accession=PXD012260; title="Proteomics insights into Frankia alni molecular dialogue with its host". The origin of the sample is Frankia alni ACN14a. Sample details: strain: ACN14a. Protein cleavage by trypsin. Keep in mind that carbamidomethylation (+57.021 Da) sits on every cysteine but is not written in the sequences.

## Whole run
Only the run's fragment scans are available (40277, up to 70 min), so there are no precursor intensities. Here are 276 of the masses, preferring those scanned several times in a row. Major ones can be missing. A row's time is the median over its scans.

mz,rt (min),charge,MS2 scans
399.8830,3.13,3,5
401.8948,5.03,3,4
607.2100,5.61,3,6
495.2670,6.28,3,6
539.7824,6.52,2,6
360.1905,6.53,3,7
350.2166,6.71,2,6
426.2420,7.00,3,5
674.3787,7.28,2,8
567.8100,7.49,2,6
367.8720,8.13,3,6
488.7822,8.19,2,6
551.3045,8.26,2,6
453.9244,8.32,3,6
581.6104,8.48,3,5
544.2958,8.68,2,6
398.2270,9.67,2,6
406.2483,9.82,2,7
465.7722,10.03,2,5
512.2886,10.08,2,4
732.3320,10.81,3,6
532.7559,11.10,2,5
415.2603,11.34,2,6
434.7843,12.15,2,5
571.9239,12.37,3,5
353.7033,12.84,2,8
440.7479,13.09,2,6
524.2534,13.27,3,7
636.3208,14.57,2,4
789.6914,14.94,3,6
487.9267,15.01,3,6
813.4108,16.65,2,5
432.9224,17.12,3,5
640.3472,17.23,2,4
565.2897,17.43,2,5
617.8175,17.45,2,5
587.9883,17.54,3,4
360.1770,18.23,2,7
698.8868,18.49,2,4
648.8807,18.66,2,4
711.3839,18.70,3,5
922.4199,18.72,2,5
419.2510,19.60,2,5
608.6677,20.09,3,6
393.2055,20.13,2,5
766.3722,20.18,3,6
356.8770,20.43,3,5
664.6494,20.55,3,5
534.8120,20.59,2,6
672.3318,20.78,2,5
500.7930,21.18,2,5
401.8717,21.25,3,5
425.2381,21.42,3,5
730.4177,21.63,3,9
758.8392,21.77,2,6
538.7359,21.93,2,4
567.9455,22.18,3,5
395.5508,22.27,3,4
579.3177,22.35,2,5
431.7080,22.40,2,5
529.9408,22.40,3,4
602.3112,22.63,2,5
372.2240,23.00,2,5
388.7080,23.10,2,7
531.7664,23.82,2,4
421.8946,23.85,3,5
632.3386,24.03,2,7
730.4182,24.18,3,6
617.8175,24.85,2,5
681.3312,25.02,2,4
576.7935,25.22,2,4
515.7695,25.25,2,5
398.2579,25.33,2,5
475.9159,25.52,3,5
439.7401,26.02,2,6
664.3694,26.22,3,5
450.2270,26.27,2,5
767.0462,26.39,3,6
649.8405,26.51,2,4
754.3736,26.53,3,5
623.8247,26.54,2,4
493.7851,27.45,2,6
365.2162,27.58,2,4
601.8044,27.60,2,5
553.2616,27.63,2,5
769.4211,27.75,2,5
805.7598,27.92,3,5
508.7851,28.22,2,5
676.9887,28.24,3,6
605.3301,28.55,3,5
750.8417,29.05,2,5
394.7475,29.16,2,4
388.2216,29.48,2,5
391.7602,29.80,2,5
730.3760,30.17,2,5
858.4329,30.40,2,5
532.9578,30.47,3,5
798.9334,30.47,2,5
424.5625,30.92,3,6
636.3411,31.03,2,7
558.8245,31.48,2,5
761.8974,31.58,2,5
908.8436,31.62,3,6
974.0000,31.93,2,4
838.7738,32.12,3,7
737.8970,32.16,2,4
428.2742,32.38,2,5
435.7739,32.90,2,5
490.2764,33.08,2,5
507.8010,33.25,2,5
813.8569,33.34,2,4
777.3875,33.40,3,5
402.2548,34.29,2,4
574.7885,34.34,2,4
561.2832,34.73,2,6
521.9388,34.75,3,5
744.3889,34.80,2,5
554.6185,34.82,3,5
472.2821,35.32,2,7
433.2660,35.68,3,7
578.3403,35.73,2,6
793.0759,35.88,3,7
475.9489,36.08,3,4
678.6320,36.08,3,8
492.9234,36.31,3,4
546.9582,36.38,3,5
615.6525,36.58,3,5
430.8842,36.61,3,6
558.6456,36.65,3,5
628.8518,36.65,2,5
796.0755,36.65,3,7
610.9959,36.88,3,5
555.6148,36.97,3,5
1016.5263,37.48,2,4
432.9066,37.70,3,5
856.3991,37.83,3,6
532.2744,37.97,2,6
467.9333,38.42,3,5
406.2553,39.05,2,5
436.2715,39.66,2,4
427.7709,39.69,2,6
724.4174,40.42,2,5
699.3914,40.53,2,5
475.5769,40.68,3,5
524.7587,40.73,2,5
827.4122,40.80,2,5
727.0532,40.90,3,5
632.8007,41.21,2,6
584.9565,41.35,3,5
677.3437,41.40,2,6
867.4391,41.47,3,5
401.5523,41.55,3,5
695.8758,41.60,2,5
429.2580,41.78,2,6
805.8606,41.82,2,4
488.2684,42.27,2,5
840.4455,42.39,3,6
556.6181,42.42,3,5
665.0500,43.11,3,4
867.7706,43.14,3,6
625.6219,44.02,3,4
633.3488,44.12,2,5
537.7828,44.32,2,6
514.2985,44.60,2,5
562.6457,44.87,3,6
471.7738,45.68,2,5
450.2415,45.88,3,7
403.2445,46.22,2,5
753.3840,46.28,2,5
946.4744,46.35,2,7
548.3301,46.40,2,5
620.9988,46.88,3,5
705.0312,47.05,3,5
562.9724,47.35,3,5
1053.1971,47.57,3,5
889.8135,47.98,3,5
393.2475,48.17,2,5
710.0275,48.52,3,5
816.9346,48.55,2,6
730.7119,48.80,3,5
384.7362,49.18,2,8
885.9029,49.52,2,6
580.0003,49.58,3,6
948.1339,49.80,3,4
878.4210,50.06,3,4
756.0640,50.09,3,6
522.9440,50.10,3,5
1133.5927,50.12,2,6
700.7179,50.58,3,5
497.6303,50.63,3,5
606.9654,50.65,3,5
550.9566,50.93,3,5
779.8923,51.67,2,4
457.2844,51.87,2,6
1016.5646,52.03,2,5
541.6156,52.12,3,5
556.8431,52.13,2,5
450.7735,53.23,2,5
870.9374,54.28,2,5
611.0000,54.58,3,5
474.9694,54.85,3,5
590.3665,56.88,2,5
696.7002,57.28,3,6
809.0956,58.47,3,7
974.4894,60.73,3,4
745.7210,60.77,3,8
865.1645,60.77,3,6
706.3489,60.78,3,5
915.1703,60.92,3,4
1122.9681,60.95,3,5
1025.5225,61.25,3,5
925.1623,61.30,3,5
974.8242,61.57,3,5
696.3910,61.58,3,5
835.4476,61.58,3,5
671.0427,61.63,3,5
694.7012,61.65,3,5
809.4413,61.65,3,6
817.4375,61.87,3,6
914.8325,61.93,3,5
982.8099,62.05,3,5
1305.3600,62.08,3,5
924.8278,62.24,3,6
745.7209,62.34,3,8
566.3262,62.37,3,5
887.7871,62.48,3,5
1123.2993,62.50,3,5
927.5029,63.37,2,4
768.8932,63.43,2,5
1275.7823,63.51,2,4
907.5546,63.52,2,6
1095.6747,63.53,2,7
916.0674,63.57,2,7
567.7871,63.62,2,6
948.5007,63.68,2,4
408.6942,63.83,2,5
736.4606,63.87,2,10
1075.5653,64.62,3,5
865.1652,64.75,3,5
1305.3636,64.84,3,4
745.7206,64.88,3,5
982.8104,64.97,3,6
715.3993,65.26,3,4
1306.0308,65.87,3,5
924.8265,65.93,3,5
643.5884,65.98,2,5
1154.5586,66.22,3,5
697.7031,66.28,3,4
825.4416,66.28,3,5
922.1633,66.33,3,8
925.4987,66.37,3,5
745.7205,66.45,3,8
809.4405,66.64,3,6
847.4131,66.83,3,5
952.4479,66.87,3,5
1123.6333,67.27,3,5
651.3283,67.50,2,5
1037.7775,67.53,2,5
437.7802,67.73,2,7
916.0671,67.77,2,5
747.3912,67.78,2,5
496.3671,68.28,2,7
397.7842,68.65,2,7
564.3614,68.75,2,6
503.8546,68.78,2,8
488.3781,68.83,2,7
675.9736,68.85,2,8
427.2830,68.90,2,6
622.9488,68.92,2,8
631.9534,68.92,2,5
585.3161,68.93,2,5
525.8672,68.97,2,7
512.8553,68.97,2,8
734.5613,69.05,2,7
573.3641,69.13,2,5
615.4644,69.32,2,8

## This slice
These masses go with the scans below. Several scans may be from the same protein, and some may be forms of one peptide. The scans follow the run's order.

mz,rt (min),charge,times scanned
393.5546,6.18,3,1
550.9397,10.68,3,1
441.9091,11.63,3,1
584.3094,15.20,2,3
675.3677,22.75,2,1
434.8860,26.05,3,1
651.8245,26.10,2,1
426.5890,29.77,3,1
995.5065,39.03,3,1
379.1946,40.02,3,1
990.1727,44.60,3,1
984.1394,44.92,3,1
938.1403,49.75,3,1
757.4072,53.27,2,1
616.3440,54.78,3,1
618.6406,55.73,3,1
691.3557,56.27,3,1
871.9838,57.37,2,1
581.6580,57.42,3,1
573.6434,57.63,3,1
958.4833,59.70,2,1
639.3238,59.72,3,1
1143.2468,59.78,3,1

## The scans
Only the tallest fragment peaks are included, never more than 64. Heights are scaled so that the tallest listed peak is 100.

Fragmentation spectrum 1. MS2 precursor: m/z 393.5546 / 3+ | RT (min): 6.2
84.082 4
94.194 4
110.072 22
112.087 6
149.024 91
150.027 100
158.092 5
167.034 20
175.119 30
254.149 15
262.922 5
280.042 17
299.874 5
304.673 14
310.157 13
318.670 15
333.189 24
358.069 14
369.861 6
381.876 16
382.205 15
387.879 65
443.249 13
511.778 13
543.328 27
Assigned peaks: 387.879 (parent-NH3³⁺); 175.119 (y1); 543.328 (y5); 333.189 (y3); 110.072 (imm. H); 254.149 (b4²⁺); 318.670 (b5²⁺); 443.249 (y8²⁺); 310.157 (b5-NH3²⁺); 112.087 (imm. R-NH3); 158.092 (y1-NH3)
Rank 1: HRGREPISAR (prob. 99%)

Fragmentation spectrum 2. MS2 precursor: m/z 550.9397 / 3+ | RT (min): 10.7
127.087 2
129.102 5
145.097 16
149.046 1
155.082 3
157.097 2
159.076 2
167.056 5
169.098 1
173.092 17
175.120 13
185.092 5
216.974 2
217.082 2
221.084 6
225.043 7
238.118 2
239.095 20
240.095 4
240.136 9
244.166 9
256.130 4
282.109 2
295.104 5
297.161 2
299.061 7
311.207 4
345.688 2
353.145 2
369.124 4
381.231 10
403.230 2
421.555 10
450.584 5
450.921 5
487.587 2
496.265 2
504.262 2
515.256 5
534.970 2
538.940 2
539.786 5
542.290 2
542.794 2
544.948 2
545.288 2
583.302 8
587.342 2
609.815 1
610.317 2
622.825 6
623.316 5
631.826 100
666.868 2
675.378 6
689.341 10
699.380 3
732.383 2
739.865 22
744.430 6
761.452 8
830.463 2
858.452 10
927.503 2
Assigned peaks: none made
Rank 1: not identified

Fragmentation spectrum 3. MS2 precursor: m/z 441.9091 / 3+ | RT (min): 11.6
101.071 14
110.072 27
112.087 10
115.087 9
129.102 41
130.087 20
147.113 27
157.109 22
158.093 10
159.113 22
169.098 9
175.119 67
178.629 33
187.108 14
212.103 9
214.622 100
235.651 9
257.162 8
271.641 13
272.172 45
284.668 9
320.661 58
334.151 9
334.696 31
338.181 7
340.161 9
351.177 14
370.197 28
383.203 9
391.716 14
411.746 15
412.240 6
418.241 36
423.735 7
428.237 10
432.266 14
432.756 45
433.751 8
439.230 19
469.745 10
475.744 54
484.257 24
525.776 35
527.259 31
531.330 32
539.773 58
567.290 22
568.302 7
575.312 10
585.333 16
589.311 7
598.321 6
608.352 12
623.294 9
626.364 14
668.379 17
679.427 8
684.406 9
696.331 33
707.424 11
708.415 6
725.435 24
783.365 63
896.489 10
Assigned peaks: 214.622 (b3²⁺); 539.773 (b9²⁺); 320.661 (b5²⁺); 475.744 (b8²⁺); 129.102 (y1-H2O); 370.197 (b6²⁺); 147.113 (y1); 157.109 (b2²⁺); 130.087 (y1-NH3); 439.230 (internal-VPNQ); 585.333 (y5); 101.071 (imm. Q); 428.237 (b3); 112.087 (imm. R-NH3); 896.489 (y8); 623.294 (b5-NH3); 684.406 (y6); 340.161 (internal-PNQ); 589.311 (b10²⁺)
Rank 1: RRDPDVPNQVK (prob. 99%)

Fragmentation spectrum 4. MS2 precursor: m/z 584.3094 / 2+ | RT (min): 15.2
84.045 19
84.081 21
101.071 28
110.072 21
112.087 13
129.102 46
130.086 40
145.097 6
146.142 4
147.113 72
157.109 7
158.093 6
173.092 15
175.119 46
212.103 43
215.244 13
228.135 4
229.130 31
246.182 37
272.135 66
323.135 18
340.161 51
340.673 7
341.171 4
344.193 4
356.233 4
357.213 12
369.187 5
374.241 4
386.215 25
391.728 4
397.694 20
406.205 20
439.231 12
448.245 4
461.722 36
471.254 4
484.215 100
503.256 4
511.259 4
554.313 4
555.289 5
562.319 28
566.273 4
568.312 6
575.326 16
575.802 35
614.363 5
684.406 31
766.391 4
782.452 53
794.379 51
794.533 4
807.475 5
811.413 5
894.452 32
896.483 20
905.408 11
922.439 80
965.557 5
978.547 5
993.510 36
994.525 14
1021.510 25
Relative to scan 3, this peptide measures about 156.10 Da lighter. The peaks in common include that scan's y1, y6 and y8. Moved by the same mass, divided by the ion's charge: that scan's b3 to 272.135 (b2 here), b8²⁺ to 397.694 (b7²⁺ here), b9²⁺ to 461.722 (b8²⁺ here), b10²⁺ to 511.259 (b9²⁺ here).
Assigned peaks: 484.215 (b4); 922.439 (b8); 147.113 (y1); 272.135 (b2); 794.379 (b7); 340.161 (internal-PNQ); 129.102 (y1-H2O); 212.103 (internal-PN); 130.086 (y1-NH3); 246.182 (y2); 993.510 (y9-H2O); 461.722 (b8²⁺); 575.802 (parent-NH3²⁺); 684.406 (y6); 101.071 (imm. Q); 1021.510 (b9); 84.081 (imm. K-NH3); 397.694 (b7²⁺); 896.483 (y8); 84.045 (imm. Q-NH3); 112.087 (imm. R-NH3); 357.213 (y3-NH3); 439.231 (internal-VPNQ); 905.408 (b8-NH3); 340.673 (b6²⁺); 568.312 (y5-NH3); 369.187 (b3); 228.135 (internal-QV); 374.241 (y3); 511.259 (b9²⁺); 471.254 (y4-NH3)
Rank 1: RDPDVPNQVK (prob. 99%)

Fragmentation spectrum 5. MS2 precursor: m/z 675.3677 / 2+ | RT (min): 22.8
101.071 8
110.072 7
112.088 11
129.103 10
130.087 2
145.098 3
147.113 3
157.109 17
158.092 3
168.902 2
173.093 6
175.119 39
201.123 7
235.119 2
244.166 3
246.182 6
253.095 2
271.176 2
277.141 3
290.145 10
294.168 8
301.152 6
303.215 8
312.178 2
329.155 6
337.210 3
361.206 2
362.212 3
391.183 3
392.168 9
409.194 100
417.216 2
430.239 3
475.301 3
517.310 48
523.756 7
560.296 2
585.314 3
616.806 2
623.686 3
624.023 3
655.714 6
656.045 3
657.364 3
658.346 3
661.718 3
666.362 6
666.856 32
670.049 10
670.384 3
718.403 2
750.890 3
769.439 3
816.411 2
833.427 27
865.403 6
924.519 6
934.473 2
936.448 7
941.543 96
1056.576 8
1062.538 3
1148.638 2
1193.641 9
Assigned peaks: 409.194 (b3); 941.543 (y8); 517.310 (y4); 175.119 (y1); 666.856 (parent-NH3²⁺); 833.427 (b7); 157.109 (y1-H2O); 112.088 (imm. R-NH3); 392.168 (b3-NH3); 1193.641 (y10); 294.168 (b2); 101.071 (imm. Q); 1056.576 (y9); 110.072 (imm. H); 666.362 (parent-H2O²⁺); 924.519 (y8-NH3); 391.183 (b3-H2O); 277.141 (b2-NH3); 1062.538 (b9); 158.092 (y1-NH3); 816.411 (b7-NH3); 271.176 (y2-NH3); 253.095 (internal-HD); 718.403 (b6); 417.216 (b7²⁺); 934.473 (b8)
Rank 1: RHDPVLDTQLR (prob. 99%)

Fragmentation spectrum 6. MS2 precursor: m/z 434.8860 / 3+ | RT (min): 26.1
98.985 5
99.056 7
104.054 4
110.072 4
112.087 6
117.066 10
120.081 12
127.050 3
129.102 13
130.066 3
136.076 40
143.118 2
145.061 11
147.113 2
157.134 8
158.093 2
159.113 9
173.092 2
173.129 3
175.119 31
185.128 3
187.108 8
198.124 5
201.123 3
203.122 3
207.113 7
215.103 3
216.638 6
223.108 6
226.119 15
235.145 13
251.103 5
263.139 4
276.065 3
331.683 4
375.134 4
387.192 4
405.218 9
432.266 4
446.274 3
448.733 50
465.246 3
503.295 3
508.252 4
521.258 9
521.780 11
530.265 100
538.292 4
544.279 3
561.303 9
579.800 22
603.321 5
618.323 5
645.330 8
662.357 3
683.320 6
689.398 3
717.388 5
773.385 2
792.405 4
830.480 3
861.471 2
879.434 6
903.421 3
Assigned peaks: 530.265 (y8²⁺); 448.733 (y7²⁺); 136.076 (imm. Y); 175.119 (y1); 579.800 (y9²⁺); 226.119 (b3-H2O); 235.145 (internal-VY-CO); 120.081 (imm. F); 145.061 (b2); 117.066 (a2); 521.258 (y8-H2O²⁺); 159.113 (internal-SV-CO); 405.218 (y6²⁺); 645.330 (y5-NH3); 187.108 (internal-SV); 216.638 (y3²⁺); 223.108 (internal-YS-CO); 879.434 (y7-NH3); 112.087 (imm. R-NH3); 251.103 (internal-YS); 263.139 (internal-VY); 432.266 (y3); 331.683 (y5²⁺); 792.405 (y6-NH3); 544.279 (y4-NH3); 662.357 (y5); 127.050 (b2-H2O); 158.093 (y1-NH3)
Rank 1: GSVYSFTETRR (prob. 99%)

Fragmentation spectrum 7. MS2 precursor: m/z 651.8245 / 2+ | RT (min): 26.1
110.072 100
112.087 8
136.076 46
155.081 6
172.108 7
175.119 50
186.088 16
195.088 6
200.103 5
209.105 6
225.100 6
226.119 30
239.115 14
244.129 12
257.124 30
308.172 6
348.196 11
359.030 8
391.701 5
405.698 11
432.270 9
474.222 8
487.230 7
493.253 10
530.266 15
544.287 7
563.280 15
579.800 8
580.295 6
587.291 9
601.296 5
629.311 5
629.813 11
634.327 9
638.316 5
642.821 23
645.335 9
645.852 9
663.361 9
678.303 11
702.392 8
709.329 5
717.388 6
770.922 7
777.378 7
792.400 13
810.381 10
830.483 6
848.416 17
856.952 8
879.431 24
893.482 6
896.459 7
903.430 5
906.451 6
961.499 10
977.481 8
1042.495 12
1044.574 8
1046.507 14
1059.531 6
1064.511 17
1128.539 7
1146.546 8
The same neutral mass as scan 6, at another charge and at about the same time. The peaks in common include scan 6's y1, y3, y8²⁺ and y9²⁺.
Assigned peaks: 175.119 (y1); 136.076 (imm. Y); 226.119 (b3-H2O); 879.431 (y7-NH3); 642.821 (parent-H2O²⁺); 530.266 (y8²⁺); 792.400 (y6-NH3); 1042.495 (y8-NH3); 244.129 (b3); 432.270 (y3); 645.335 (y5-NH3); 579.800 (y9²⁺); 112.087 (imm. R-NH3); 544.287 (y4-NH3); 1128.539 (b10); 896.459 (y7); 1059.531 (y8)
Rank 1: GSVYSFTETRR (prob. 99%)
Probably co-isolated: QAGYLTGHYIAVDGGHHR, charge 3, m/z 651.32; its peaks: 200.103 (b2); 257.124 (b3); 563.280 (y5); 678.303 (y6); 777.378 (y7); 848.416 (y8); 961.499 (y9)

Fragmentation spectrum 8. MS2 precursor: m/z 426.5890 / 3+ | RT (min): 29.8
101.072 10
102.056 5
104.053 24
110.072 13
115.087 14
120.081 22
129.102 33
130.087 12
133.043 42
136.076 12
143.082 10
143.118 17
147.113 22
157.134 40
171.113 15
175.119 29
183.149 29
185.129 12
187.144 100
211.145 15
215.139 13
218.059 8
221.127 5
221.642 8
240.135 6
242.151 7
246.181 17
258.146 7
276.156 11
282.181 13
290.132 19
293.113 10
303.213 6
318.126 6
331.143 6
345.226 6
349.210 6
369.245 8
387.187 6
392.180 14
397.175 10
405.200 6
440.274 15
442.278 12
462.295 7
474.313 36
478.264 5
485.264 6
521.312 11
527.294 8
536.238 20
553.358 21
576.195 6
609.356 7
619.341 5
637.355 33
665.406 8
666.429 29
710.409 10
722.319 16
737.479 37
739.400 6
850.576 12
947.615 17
Assigned peaks: 133.043 (imm. C(cam)); 737.479 (y6); 474.313 (y8²⁺); 175.119 (y1); 553.358 (y4); 143.118 (a2); 947.615 (y8); 171.113 (b2); 440.274 (y3); 282.181 (internal-PLA); 110.072 (imm. H); 369.245 (y6²⁺); 303.213 (y2); 331.143 (b3)
Rank 1: LGCPLAIIHKR (prob. 99%)

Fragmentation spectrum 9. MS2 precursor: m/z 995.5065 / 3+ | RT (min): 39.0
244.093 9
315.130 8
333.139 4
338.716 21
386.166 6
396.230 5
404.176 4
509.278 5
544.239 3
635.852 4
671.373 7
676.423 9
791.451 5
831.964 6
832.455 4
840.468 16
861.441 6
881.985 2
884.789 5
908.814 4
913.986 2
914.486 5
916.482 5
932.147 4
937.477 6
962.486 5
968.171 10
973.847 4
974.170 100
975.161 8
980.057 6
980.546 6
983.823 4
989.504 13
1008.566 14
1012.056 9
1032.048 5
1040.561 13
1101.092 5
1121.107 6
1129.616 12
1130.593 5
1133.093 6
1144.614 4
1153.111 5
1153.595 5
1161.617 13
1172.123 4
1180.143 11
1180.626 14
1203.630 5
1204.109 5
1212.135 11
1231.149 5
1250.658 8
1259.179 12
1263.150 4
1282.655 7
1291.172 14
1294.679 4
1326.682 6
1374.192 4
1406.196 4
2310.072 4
Assigned peaks: 974.170 (parent-CH4SO³⁺); 338.716 (y5²⁺); 840.468 (y14²⁺); 1008.566 (y18-CH4SO²⁺); 1291.172 (y24²⁺); 989.504 (parent-H2O³⁺); 1161.617 (y21²⁺); 1040.561 (y18²⁺); 1129.616 (y21-CH4SO²⁺); 1212.135 (y22²⁺); 1012.056 (y17²⁺); 676.423 (y5); 244.093 (b3-H2O); 315.130 (b4-H2O); 671.373 (y11²⁺); 1282.655 (y24-NH3²⁺); 1326.682 (y25²⁺); 386.166 (b5-H2O); 937.477 (y27³⁺); 1133.093 (y20²⁺); 831.964 (y14-NH3²⁺); 1032.048 (y18-NH3²⁺); 396.230 (y6²⁺); 1153.111 (y21-NH3²⁺); 914.486 (y15²⁺+i); 1101.092 (y20-CH4SO²⁺); 791.451 (y6); 1203.630 (y22-NH3²⁺); 509.278 (y8²⁺); 635.852 (y10²⁺); 333.139 (b4); 404.176 (b5); 1294.679 (y25-CH4SO²⁺); 544.239 (b7-H2O); 881.985 (y15-CH4SO²⁺); 913.986 (y15²⁺)
Rank 1: SSSAAGTTGGQGPVM(ox)PQIAPRPEDVVFRR (prob. 99%)

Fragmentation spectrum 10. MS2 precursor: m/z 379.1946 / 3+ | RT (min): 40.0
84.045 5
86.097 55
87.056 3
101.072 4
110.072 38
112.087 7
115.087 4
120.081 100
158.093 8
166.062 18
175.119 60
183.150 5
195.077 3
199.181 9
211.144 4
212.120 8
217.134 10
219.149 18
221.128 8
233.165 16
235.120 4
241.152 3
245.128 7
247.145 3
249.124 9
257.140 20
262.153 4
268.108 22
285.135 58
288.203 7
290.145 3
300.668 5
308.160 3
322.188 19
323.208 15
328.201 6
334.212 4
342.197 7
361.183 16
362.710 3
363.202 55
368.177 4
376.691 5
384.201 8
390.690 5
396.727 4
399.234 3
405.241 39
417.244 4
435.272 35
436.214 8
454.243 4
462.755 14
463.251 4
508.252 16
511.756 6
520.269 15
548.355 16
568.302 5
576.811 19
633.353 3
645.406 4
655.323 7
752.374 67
Assigned peaks: 120.081 (imm. F); 752.374 (y6); 175.119 (y1); 110.072 (imm. H); 219.149 (a2); 508.252 (y4); 361.183 (y3); 158.093 (y1-NH3); 436.214 (y7-H2O²⁺); 384.201 (b3); 112.087 (imm. R-NH3); 655.323 (y5); 376.691 (y6²⁺); 368.177 (y6-NH3²⁺); 463.251 (b4-H2O); 290.145 (y2); 247.145 (b2)
Rank 1: VFHPFFADR (prob. 99%)

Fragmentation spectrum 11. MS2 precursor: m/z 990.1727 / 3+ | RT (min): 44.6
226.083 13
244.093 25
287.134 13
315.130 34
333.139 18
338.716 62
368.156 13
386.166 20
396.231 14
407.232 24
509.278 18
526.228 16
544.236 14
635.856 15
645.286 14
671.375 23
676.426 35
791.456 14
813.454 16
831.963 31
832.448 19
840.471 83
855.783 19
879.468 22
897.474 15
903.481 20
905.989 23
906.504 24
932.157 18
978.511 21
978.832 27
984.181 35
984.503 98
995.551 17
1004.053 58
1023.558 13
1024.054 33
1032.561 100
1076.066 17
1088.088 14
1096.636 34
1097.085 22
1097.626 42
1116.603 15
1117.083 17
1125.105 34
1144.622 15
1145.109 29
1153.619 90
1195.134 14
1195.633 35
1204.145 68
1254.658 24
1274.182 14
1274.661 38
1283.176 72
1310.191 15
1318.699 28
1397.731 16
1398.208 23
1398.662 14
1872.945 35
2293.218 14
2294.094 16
Against scan 9, this peptide measures about 16.00 Da lighter. Shared peaks include scan 9's y5, y5²⁺, y6, y6²⁺, y8²⁺, y10²⁺, y11²⁺ and y14²⁺. Shifted by that mass, divided by the ion's charge: that scan's y15²⁺ to 905.989, y17²⁺ to 1004.053, y18²⁺ to 1032.561, y20²⁺ to 1125.105, y21²⁺ to 1153.619.
Assigned peaks: 1032.561 (y18²⁺); 984.503 (parent-NH3³⁺); 1153.619 (y21²⁺); 840.471 (y14²⁺); 1283.176 (y24²⁺); 1204.145 (y22²⁺); 338.716 (y5²⁺); 1004.053 (y17²⁺); 1274.661 (y24-NH3²⁺); 1195.633 (y22-NH3²⁺); 676.426 (y5); 984.181 (parent-H2O³⁺); 1125.105 (y20²⁺); 315.130 (b4-H2O); 1024.054 (y18-NH3²⁺); 831.963 (y14-NH3²⁺); 1145.109 (y21-NH3²⁺); 1318.699 (y25²⁺); 244.093 (b3-H2O); 1254.658 (y23²⁺); 905.989 (y15²⁺); 671.375 (y11²⁺); 903.481 (y7-NH3); 386.166 (b5-H2O); 932.157 (y27³⁺); 333.139 (b4); 509.278 (y8²⁺); 995.551 (y17-NH3²⁺); 1397.731 (y27²⁺); 635.856 (y10²⁺); 897.474 (y15-NH3²⁺); 1144.622 (y21-H2O²⁺); 1116.603 (y20-NH3²⁺); 1310.191 (y25-NH3²⁺); 1274.182 (y24-H2O²⁺); 1088.088 (y19-NH3²⁺); 544.236 (b7-H2O); 791.456 (y6); 645.286 (b8-H2O); 1195.134 (y22-H2O²⁺); 396.231 (y6²⁺); 287.134 (internal-SAAG); 1023.558 (y18-H2O²⁺)
Rank 1: SSSAAGTTGGQGPVMPQIAPRPEDVVFRR (prob. 99%)

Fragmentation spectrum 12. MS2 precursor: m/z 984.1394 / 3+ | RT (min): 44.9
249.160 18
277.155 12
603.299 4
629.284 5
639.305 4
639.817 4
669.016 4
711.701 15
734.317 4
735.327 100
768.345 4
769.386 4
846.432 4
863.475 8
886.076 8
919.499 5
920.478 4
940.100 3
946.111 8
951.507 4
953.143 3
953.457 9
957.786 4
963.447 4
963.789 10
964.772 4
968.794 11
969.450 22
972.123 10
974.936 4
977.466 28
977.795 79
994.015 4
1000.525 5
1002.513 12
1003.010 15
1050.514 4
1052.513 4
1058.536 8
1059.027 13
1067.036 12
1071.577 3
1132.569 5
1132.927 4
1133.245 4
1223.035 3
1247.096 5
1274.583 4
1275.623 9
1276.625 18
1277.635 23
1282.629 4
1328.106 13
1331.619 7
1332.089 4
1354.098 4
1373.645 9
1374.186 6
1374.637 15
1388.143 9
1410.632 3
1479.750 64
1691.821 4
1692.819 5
Assigned peaks: 735.327 (b11²⁺); 977.795 (parent-NH3³⁺); 1479.750 (y13); 977.466 (parent-H2O³⁺); 249.160 (a2); 1003.010 (y17²⁺+i); 1328.106 (y22-NH3²⁺); 1067.036 (y18²⁺); 277.155 (b2); 1002.513 (y17²⁺); 1058.536 (y18-NH3²⁺); 863.475 (y7); 1000.525 (y8); 1692.819 (y15+i); 629.284 (b9²⁺); 974.936 (b16²⁺); 994.015 (y17-NH3²⁺); 846.432 (y15²⁺); 1691.821 (y15); 1071.577 (y9)
Rank 1: IYYCTDERRPDGFGFAHNTFVNLR selected as M+2 (prob. 90%)

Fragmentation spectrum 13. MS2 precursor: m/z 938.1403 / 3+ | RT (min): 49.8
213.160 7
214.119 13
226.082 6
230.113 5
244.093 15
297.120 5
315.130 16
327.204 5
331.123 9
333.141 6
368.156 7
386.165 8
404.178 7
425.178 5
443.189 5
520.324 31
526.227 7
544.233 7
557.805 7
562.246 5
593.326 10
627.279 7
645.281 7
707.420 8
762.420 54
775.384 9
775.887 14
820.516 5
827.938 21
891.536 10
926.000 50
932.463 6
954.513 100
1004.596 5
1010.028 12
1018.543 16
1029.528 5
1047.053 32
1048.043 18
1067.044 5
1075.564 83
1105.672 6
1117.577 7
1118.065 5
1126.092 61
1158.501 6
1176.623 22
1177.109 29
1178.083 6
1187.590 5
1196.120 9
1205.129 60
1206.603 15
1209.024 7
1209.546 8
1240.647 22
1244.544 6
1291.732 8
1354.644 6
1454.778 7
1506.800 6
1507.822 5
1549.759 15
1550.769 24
Against scan 11, the neutral mass is about 156.10 Da lighter. Shared peaks include that scan's b4. Shifted by that mass, divided by the ion's charge: that scan's y5 to 520.324 (y4 here), y10²⁺ to 557.805 (y9²⁺ here), y11²⁺ to 593.326 (y10²⁺ here), y14²⁺ to 762.420 (y13²⁺ here), y15²⁺ to 827.938 (y14²⁺ here).
Assigned peaks: 954.513 (y17²⁺); 1075.564 (y20²⁺); 1126.092 (y21²⁺); 1205.129 (y23²⁺); 762.420 (y13²⁺); 926.000 (y16²⁺); 1047.053 (y19²⁺); 520.324 (y4); 1176.623 (y22²⁺); 1240.647 (y24²⁺); 827.938 (y14²⁺); 315.130 (b4-H2O); 1018.543 (y18²⁺); 244.093 (b3-H2O); 1010.028 (y18-NH3²⁺); 593.326 (y10²⁺); 1196.120 (y23-H2O²⁺); 386.165 (b5-H2O); 1117.577 (y21-NH3²⁺); 645.281 (b8-H2O); 404.178 (b5); 557.805 (y9²⁺); 544.233 (b7-H2O); 333.141 (b4); 1506.800 (y13-NH3); 932.463 (parent-NH3³⁺); 443.189 (b6-H2O); 1067.044 (y20-NH3²⁺); 230.113 (internal-SAA); 1187.590 (b25-H2O²⁺); 562.246 (b7)
Rank 1: SSSAAGTTGGQGPVMPQIAPRPEDVVFR (prob. 99%)

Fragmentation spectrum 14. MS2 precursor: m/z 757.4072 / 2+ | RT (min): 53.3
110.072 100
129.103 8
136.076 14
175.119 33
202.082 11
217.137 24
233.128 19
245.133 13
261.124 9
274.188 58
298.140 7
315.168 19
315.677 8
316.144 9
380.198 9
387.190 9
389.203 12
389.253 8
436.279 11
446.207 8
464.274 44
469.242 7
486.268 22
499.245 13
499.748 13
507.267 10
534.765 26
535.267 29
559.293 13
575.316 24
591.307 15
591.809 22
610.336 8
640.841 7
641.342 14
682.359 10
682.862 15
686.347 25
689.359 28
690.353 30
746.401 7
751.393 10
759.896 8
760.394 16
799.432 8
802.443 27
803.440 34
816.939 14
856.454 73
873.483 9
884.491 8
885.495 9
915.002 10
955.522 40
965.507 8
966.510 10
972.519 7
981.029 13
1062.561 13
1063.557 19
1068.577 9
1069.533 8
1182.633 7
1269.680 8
Assigned peaks: 856.454 (y8); 274.188 (y2); 955.522 (y9); 175.119 (y1); 686.347 (y6); 217.137 (a2); 486.268 (y4); 315.168 (internal-LSN); 559.293 (b5); 245.133 (b2); 799.432 (y7); 1269.680 (y12); 446.207 (b4); 469.242 (y4-NH3); 298.140 (internal-AEP)
Rank 1: MLSNLVGIAEPDVR (prob. 99%)

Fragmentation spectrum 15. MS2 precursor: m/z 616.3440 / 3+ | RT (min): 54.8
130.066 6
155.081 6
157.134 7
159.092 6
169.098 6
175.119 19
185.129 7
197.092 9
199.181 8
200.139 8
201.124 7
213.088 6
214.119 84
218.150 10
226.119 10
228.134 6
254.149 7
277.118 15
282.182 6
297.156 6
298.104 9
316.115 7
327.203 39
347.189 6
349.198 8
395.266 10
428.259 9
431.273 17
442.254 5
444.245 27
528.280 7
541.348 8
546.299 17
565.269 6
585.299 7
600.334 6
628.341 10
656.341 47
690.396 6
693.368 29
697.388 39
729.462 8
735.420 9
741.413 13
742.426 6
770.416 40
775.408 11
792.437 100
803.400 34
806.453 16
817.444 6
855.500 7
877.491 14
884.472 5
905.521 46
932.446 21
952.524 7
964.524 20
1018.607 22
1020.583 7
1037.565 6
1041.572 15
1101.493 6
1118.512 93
Assigned peaks: 770.416 (b7); 693.368 (y6); 964.524 (y9); 546.299 (y5); 431.273 (y4); 806.453 (y7); 1041.572 (b10); 877.491 (y8); 428.259 (b4); 541.348 (b5); 952.524 (b9-H2O); 742.426 (a7); 347.189 (y6²⁺); 442.254 (b8²⁺)
Rank 1: RTGLLDNLSALFDAGRK (prob. 99%)
Probably co-isolated: VNLIGSFNVIR, charge 2, m/z 616.36; its peaks: 175.119 (y1); 214.119 (b2); 327.203 (b3); 735.420 (y6); 792.437 (y7); 905.521 (y8); 1018.607 (y9)

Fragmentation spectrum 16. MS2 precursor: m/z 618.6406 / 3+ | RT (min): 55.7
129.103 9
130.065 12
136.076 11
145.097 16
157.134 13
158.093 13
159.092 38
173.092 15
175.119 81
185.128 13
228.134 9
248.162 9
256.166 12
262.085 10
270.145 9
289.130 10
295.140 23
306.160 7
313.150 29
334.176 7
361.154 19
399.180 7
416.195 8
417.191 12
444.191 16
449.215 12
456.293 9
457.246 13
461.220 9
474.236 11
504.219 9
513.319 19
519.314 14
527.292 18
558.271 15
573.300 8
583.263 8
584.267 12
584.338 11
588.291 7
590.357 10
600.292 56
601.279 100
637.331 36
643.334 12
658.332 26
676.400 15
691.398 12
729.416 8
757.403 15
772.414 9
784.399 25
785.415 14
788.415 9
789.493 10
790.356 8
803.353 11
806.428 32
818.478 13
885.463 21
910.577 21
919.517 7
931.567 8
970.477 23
Assigned peaks: 806.428 (y8); 361.154 (b3); 519.314 (y5); 691.398 (y7); 474.236 (b4); 803.353 (b7); 262.085 (b2); 590.357 (y6); 788.415 (y8-H2O); 248.162 (y2); 129.103 (y1-H2O); 573.300 (b5); 919.517 (y9)
Rank 1: TCVIVDDMIDTAGTITK selected as M+1 (prob. 90%)

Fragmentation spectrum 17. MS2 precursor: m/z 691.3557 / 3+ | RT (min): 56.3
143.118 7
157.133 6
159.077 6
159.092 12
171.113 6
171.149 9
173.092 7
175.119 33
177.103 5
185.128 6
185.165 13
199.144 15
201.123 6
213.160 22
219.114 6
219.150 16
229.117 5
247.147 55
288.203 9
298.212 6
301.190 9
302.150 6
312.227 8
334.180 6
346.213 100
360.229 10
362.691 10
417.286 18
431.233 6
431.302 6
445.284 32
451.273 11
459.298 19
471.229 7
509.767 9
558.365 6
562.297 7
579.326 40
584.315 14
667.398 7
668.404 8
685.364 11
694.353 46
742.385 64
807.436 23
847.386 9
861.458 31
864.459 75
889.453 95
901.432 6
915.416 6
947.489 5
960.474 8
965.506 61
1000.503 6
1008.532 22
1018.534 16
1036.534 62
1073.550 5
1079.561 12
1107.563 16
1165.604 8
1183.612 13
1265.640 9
Assigned peaks: 889.453 (b8); 864.459 (y7); 742.385 (b7); 1036.534 (parent²⁺); 965.506 (y8); 694.353 (y5); 579.326 (y4); 175.119 (y1); 861.458 (a8); 807.436 (y6); 1018.534 (y9-H2O); 1107.563 (b10); 584.315 (b5); 1183.612 (y10); 1079.561 (a10); 685.364 (b6); 362.691 (b7-H2O²⁺); 1265.640 (b12); 288.203 (y2); 1165.604 (y10-H2O); 562.297 (y4-NH3); 471.229 (b4); 143.118 (internal-GL-CO); 173.092 (internal-AT); 219.114 (internal-FA); 201.123 (internal-LD-CO); 159.077 (internal-TG); 171.113 (internal-GL); 334.180 (b6-H2O²⁺); 947.489 (y8-H2O); 229.117 (internal-LD)
Rank 1: REQGLTGFFATGLDQYLR (prob. 99%)

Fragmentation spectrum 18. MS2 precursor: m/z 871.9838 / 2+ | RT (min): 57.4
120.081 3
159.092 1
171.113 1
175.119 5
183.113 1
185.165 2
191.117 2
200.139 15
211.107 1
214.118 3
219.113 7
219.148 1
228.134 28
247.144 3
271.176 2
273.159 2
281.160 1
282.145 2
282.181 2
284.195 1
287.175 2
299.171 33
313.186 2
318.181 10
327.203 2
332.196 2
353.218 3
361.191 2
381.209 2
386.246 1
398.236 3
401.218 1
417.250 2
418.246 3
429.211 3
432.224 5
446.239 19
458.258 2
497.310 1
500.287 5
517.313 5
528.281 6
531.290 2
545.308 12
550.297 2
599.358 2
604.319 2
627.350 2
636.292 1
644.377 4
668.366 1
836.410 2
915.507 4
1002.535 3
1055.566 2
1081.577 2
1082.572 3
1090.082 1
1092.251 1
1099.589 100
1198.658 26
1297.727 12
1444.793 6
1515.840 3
Assigned peaks: 1099.589 (y10); 299.171 (b3); 228.134 (b2); 1198.658 (y11); 446.239 (b4); 200.139 (a2); 1297.727 (y12); 545.308 (b5); 318.181 (internal-AFV); 219.113 (internal-AF); 1444.793 (y13); 528.281 (b5-NH3); 517.313 (a5); 175.119 (y1); 915.507 (y8); 644.377 (b6); 120.081 (imm. F); 1515.840 (y14); 1002.535 (y9); 247.144 (internal-FV); 418.246 (a4); 429.211 (b4-NH3); 627.350 (b6-NH3); 332.196 (internal-IAF); 417.250 (internal-AFVV); 458.258 (y8²⁺); 1081.577 (y10-H2O); 604.319 (y5); 282.145 (b3-NH3); 191.117 (internal-AF-CO); 271.176 (a3); 550.297 (y10²⁺); 219.148 (internal-FV-CO); 159.092 (imm. W); 281.160 (b3-H2O); 211.107 (b2-NH3)
Rank 1: NIAFVVPSPTITAAWR (prob. 99%)

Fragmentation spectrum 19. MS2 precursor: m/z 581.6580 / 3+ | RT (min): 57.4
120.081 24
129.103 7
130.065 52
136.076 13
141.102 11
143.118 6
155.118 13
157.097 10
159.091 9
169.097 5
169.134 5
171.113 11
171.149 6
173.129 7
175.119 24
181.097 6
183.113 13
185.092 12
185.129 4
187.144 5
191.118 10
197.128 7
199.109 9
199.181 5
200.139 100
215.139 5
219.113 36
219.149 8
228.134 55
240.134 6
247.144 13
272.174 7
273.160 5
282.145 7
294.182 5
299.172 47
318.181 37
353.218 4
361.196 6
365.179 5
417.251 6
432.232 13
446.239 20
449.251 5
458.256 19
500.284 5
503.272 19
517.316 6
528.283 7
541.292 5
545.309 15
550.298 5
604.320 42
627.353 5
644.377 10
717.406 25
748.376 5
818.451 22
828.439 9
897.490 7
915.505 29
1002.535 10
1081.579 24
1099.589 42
Same neutral mass as scan 18, in a different charge state and at about the same time. Shared peaks include scan 18's b6, y1, y5, y8, y8²⁺, y9, y10 and y10²⁺.
Assigned peaks: 200.139 (a2); 228.134 (b2); 299.172 (b3); 604.320 (y5); 1099.589 (y10); 318.181 (internal-AFV); 219.113 (internal-AF); 915.505 (y8); 717.406 (y6); 1081.579 (y10-H2O); 175.119 (y1); 120.081 (imm. F); 818.451 (y7); 446.239 (b4); 503.272 (y4); 458.256 (y8²⁺); 545.309 (b5); 247.144 (internal-FV); 432.232 (y3); 185.092 (internal-PS); 171.113 (internal-PT-CO); 644.377 (b6); 157.097 (internal-PS-CO); 191.118 (internal-AF-CO); 1002.535 (y9); 199.109 (internal-PT); 159.091 (imm. W); 219.149 (internal-FV-CO); 897.490 (y8-H2O); 197.128 (internal-VP); 282.145 (b3-NH3); 528.283 (b5-NH3); 417.251 (internal-AFVV); 181.097 (internal-PT-H2O); 517.316 (a5); 361.196 (y2); 187.144 (internal-TI-CO); 627.353 (b6-NH3); 215.139 (internal-TI); 541.292 (y10-H2O²⁺); 550.298 (y10²⁺); 449.251 (y8-H2O²⁺); 169.134 (internal-VP-CO); 185.129 (internal-IA)
Rank 1: NIAFVVPSPTITAAWR (prob. 99%)

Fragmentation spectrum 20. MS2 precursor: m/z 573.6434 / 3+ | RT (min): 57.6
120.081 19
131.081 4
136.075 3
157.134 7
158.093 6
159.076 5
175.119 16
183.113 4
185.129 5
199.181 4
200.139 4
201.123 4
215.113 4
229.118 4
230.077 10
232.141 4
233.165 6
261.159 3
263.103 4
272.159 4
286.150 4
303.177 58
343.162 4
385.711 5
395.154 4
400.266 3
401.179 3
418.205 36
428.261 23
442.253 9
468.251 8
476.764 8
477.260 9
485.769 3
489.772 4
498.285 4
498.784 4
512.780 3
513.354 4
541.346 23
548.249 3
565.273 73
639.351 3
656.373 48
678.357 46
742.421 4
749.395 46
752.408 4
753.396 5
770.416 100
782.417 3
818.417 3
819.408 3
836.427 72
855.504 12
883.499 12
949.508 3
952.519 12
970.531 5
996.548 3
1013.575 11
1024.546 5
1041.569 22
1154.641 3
Against scan 15, this peptide measures about 128.10 Da lighter. Recurring here: scan 15's b4, b5, b7, b8²⁺ and b10. Shifted by that mass: scan 15's y4 to 303.177 (y3 here), y5 to 418.205 (y4 here), y6 to 565.273 (y5 here), y7 to 678.357 (y6 here), y8 to 749.395 (y7 here).
Assigned peaks: 770.416 (b7); 565.273 (y5); 836.427 (y8); 303.177 (y3); 656.373 (b6); 749.395 (y7); 678.357 (y6); 418.205 (y4); 541.346 (b5); 428.261 (b4); 1041.569 (b10); 120.081 (imm. F); 175.119 (y1); 952.519 (b9-H2O); 883.499 (b8); 855.504 (a8); 1013.575 (a10); 230.077 (internal-DN); 442.253 (b8²⁺); 477.260 (b9-NH3²⁺); 476.764 (b9-H2O²⁺); 157.134 (internal-AL-CO); 233.165 (internal-LF-CO); 158.093 (b3²⁺); 159.076 (internal-TG); 753.396 (b7-NH3); 1024.546 (b10-NH3); 185.129 (internal-AL); 385.711 (b7²⁺); 970.531 (b9); 742.421 (a7); 286.150 (y3-NH3); 229.118 (internal-LD); 272.159 (internal-TGL); 232.141 (y2); 513.354 (a5); 263.103 (internal-FD); 215.113 (y2-NH3); 183.113 (internal-LS-H2O); 752.408 (b7-H2O); 201.123 (internal-LS); 131.081 (internal-TG-CO); 343.162 (internal-LDN); 639.351 (b6-NH3); 818.417 (y8-H2O); 400.266 (a4); 401.179 (y4-NH3); 949.508 (y9); 548.249 (y5-NH3); 485.769 (b9²⁺); 261.159 (internal-LF); 512.780 (b10-NH3²⁺)
Rank 1: RTGLLDNLSALFDAGR (prob. 99%)

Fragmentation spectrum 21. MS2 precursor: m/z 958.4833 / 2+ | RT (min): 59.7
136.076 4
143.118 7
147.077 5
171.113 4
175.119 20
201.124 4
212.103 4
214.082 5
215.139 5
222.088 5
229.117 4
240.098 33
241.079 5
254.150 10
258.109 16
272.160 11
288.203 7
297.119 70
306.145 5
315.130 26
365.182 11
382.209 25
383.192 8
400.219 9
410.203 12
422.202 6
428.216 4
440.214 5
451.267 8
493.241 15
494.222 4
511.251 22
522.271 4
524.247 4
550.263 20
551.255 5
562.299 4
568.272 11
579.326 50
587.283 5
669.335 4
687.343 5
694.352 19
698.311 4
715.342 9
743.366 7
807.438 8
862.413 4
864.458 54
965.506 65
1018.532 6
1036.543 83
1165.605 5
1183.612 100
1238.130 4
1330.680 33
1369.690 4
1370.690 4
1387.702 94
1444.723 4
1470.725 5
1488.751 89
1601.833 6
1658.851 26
Compared with scan 17, the neutral mass is about 156.09 Da lighter. Recurring here: that scan's y1, y2, y4, y5, y6, y7, y8 and y10. Shifted by that mass: scan 17's b4 to 315.130 (b3 here), b5 to 428.216 (b4 here).
Assigned peaks: 1183.612 (y10); 1387.702 (y12); 1488.751 (y13); 1036.543 (y9); 297.119 (b3-H2O); 965.506 (y8); 864.458 (y7); 579.326 (y4); 1330.680 (y11); 240.098 (b2-H2O); 1658.851 (y15); 315.130 (b3); 511.251 (b5-H2O); 175.119 (y1); 694.352 (y5); 258.109 (b2); 410.203 (b4-H2O); 568.272 (b6-H2O); 272.160 (internal-GLT); 254.150 (internal-GLT-H2O); 715.342 (b7-H2O); 400.219 (a4); 451.267 (y3); 807.438 (y6); 288.203 (y2); 143.118 (internal-GL-CO); 1018.532 (y9-H2O); 1601.833 (y14); 1165.605 (y10-H2O); 306.145 (internal-TGF); 241.079 (b2-NH3); 215.139 (internal-LT); 171.113 (internal-GL); 562.299 (y4-NH3); 201.124 (internal-LD-CO); 1370.690 (y12-H2O+i); 1369.690 (y12-H2O); 862.413 (b8-H2O); 428.216 (b4); 229.117 (internal-LD); 136.076 (imm. Y)
Rank 1: EQGLTGFFATGLDQYLR (prob. 99%)

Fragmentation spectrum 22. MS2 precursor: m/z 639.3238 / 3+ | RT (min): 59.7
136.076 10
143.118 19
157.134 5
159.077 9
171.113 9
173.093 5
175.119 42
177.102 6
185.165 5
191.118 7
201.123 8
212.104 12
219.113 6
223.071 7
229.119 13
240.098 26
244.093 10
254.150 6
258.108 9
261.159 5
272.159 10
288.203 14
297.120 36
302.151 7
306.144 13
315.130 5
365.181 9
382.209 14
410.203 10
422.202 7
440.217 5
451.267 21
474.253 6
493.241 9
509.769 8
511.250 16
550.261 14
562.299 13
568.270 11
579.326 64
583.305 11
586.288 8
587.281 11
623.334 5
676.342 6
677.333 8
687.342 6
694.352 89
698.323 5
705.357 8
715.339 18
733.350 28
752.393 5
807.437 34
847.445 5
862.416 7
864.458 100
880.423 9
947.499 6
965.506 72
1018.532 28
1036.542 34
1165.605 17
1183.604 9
The same neutral mass as scan 21, in a different charge state and at about the same time. The peaks in common include scan 21's y3, y4, y5, y6, y7, y8, y9 and y10.
Assigned peaks: 864.458 (y7); 694.352 (y5); 965.506 (y8); 579.326 (y4); 175.119 (y1); 297.120 (b3-H2O); 807.437 (y6); 1036.542 (y9); 733.350 (b7); 1018.532 (y9-H2O); 240.098 (b2-H2O); 451.267 (y3); 143.118 (internal-GL-CO); 715.339 (b7-H2O); 1165.605 (y10-H2O); 511.250 (b5-H2O); 288.203 (y2); 229.119 (internal-LD); 306.144 (internal-TGF); 562.299 (y4-NH3); 568.270 (b6-H2O); 583.305 (y10-H2O²⁺); 136.076 (imm. Y); 244.093 (internal-DQ); 272.159 (internal-GLT); 410.203 (b4-H2O); 258.108 (b2); 880.423 (b8); 159.077 (internal-TG); 1183.604 (y10); 171.113 (internal-GL); 705.357 (a7); 509.769 (y9-H2O²⁺); 201.123 (internal-LD-CO); 586.288 (b6); 862.416 (b8-H2O); 191.118 (internal-FA-CO); 254.150 (internal-GLT-H2O); 676.342 (y5-H2O); 474.253 (y8-H2O²⁺); 219.113 (internal-FA); 947.499 (y8-H2O); 315.130 (b3); 173.093 (internal-AT)
Rank 1: EQGLTGFFATGLDQYLR (prob. 99%)

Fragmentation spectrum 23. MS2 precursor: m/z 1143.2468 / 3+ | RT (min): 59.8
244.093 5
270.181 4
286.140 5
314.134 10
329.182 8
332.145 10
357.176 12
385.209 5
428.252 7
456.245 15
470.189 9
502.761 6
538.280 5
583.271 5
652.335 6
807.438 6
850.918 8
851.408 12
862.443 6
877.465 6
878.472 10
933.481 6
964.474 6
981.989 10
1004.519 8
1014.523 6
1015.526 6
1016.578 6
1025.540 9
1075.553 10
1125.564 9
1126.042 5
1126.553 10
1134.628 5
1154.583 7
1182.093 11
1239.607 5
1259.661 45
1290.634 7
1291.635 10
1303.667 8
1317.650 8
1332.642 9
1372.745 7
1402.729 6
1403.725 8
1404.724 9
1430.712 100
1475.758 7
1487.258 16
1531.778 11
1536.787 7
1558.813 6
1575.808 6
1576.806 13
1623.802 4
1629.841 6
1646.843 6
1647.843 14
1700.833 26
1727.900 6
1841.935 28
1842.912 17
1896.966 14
Assigned peaks: 1700.833 (y15); 1896.966 (y17); 1531.778 (b16); 1075.553 (b12); 878.472 (y8); 1025.540 (y9); 1317.650 (y11); 850.918 (y15²⁺); 1303.667 (b14); 1004.519 (b11); 1154.583 (y10); 862.443 (b9); 1727.900 (b18); 933.481 (b10); 652.335 (b14²⁺); 1402.729 (b15); 502.761 (b11²⁺); 807.438 (y7); 538.280 (b12²⁺); 385.209 (internal-LAAE); 1239.607 (y23-NH3²⁺)
Rank 1: SHPGLAAEVAAALDVEPVPTNAYEFASGEIFVR (prob. 90%)
Probably co-isolated: LLLANLATALFEHGGITTTEAK, charge 2, m/z 1142.63; its peaks: 877.465 (y9); 1014.523 (y10); 1290.634 (y12); 1403.725 (y13); 1575.808 (y15); 1646.843 (y16)

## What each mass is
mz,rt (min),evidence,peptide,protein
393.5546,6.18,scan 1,HRGREPISAR,prs
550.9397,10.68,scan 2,unknown,-
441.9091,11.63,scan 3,RRDPDVPNQVK,prs
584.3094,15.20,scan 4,RDPDVPNQVK,prs
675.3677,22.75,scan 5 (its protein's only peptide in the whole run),RHDPVLDTQLR,Ferritin (Q0RH87) (rests on one peptide)
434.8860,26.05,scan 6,GSVYSFTETRR,DUF35 domain-containing protein (Q0RTL5)
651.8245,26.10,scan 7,GSVYSFTETRR,DUF35 domain-containing protein (Q0RTL5)
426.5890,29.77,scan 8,LGCPLAIIHKR,prs
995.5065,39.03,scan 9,SSSAAGTTGGQGPVM(ox)PQIAPRPEDVVFRR,Isochorismatase-like domain-containing protein (Q0RKZ5)
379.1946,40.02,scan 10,VFHPFFADR,DUF35 domain-containing protein (Q0RTL5)
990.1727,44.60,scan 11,SSSAAGTTGGQGPVMPQIAPRPEDVVFRR,Isochorismatase-like domain-containing protein (Q0RKZ5)
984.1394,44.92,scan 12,IYYCTDERRPDGFGFAHNTFVNLR selected as M+2,Isochorismatase-like domain-containing protein (Q0RKZ5)
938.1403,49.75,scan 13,SSSAAGTTGGQGPVMPQIAPRPEDVVFR,Isochorismatase-like domain-containing protein (Q0RKZ5)
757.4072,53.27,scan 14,MLSNLVGIAEPDVR,DUF35 domain-containing protein (Q0RTL5)
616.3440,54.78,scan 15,RTGLLDNLSALFDAGRK,Isochorismatase-like domain-containing protein (Q0RKZ5)
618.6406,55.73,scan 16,TCVIVDDMIDTAGTITK selected as M+1,prs
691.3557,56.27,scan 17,REQGLTGFFATGLDQYLR,Isochorismatase-like domain-containing protein (Q0RKZ5)
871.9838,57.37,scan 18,NIAFVVPSPTITAAWR,Isochorismatase-like domain-containing protein (Q0RKZ5)
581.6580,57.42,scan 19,NIAFVVPSPTITAAWR,Isochorismatase-like domain-containing protein (Q0RKZ5)
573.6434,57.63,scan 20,RTGLLDNLSALFDAGR,Isochorismatase-like domain-containing protein (Q0RKZ5)
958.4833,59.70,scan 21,EQGLTGFFATGLDQYLR,Isochorismatase-like domain-containing protein (Q0RKZ5)
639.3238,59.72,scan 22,EQGLTGFFATGLDQYLR,Isochorismatase-like domain-containing protein (Q0RKZ5)
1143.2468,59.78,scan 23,SHPGLAAEVAAALDVEPVPTNAYEFASGEIFVR,prs

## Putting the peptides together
- Scans 1, 3, 4, 8, 16 and 23: 6 peptides of Ribose-phosphate pyrophosphokinase (prs, Q0RCC1). These scans cover residues 18-50, 108-117, 191-211 and 223-239 of its 324 residues.
- Scans 6, 7, 10 and 14: 3 peptides of DUF35 domain-containing protein (FRAAL0408, Q0RTL5). These scans cover residues 50-69 and 87-100 of its 128 residues.
- Scans 9, 11, 12, 13, 15, 17, 18, 19, 20, 21 and 22: 8 peptides of Isochorismatase-like domain-containing protein (FRAAL3166, Q0RKZ5). These scans cover residues 48-64, 69-138 and 195-210 of its 210 residues.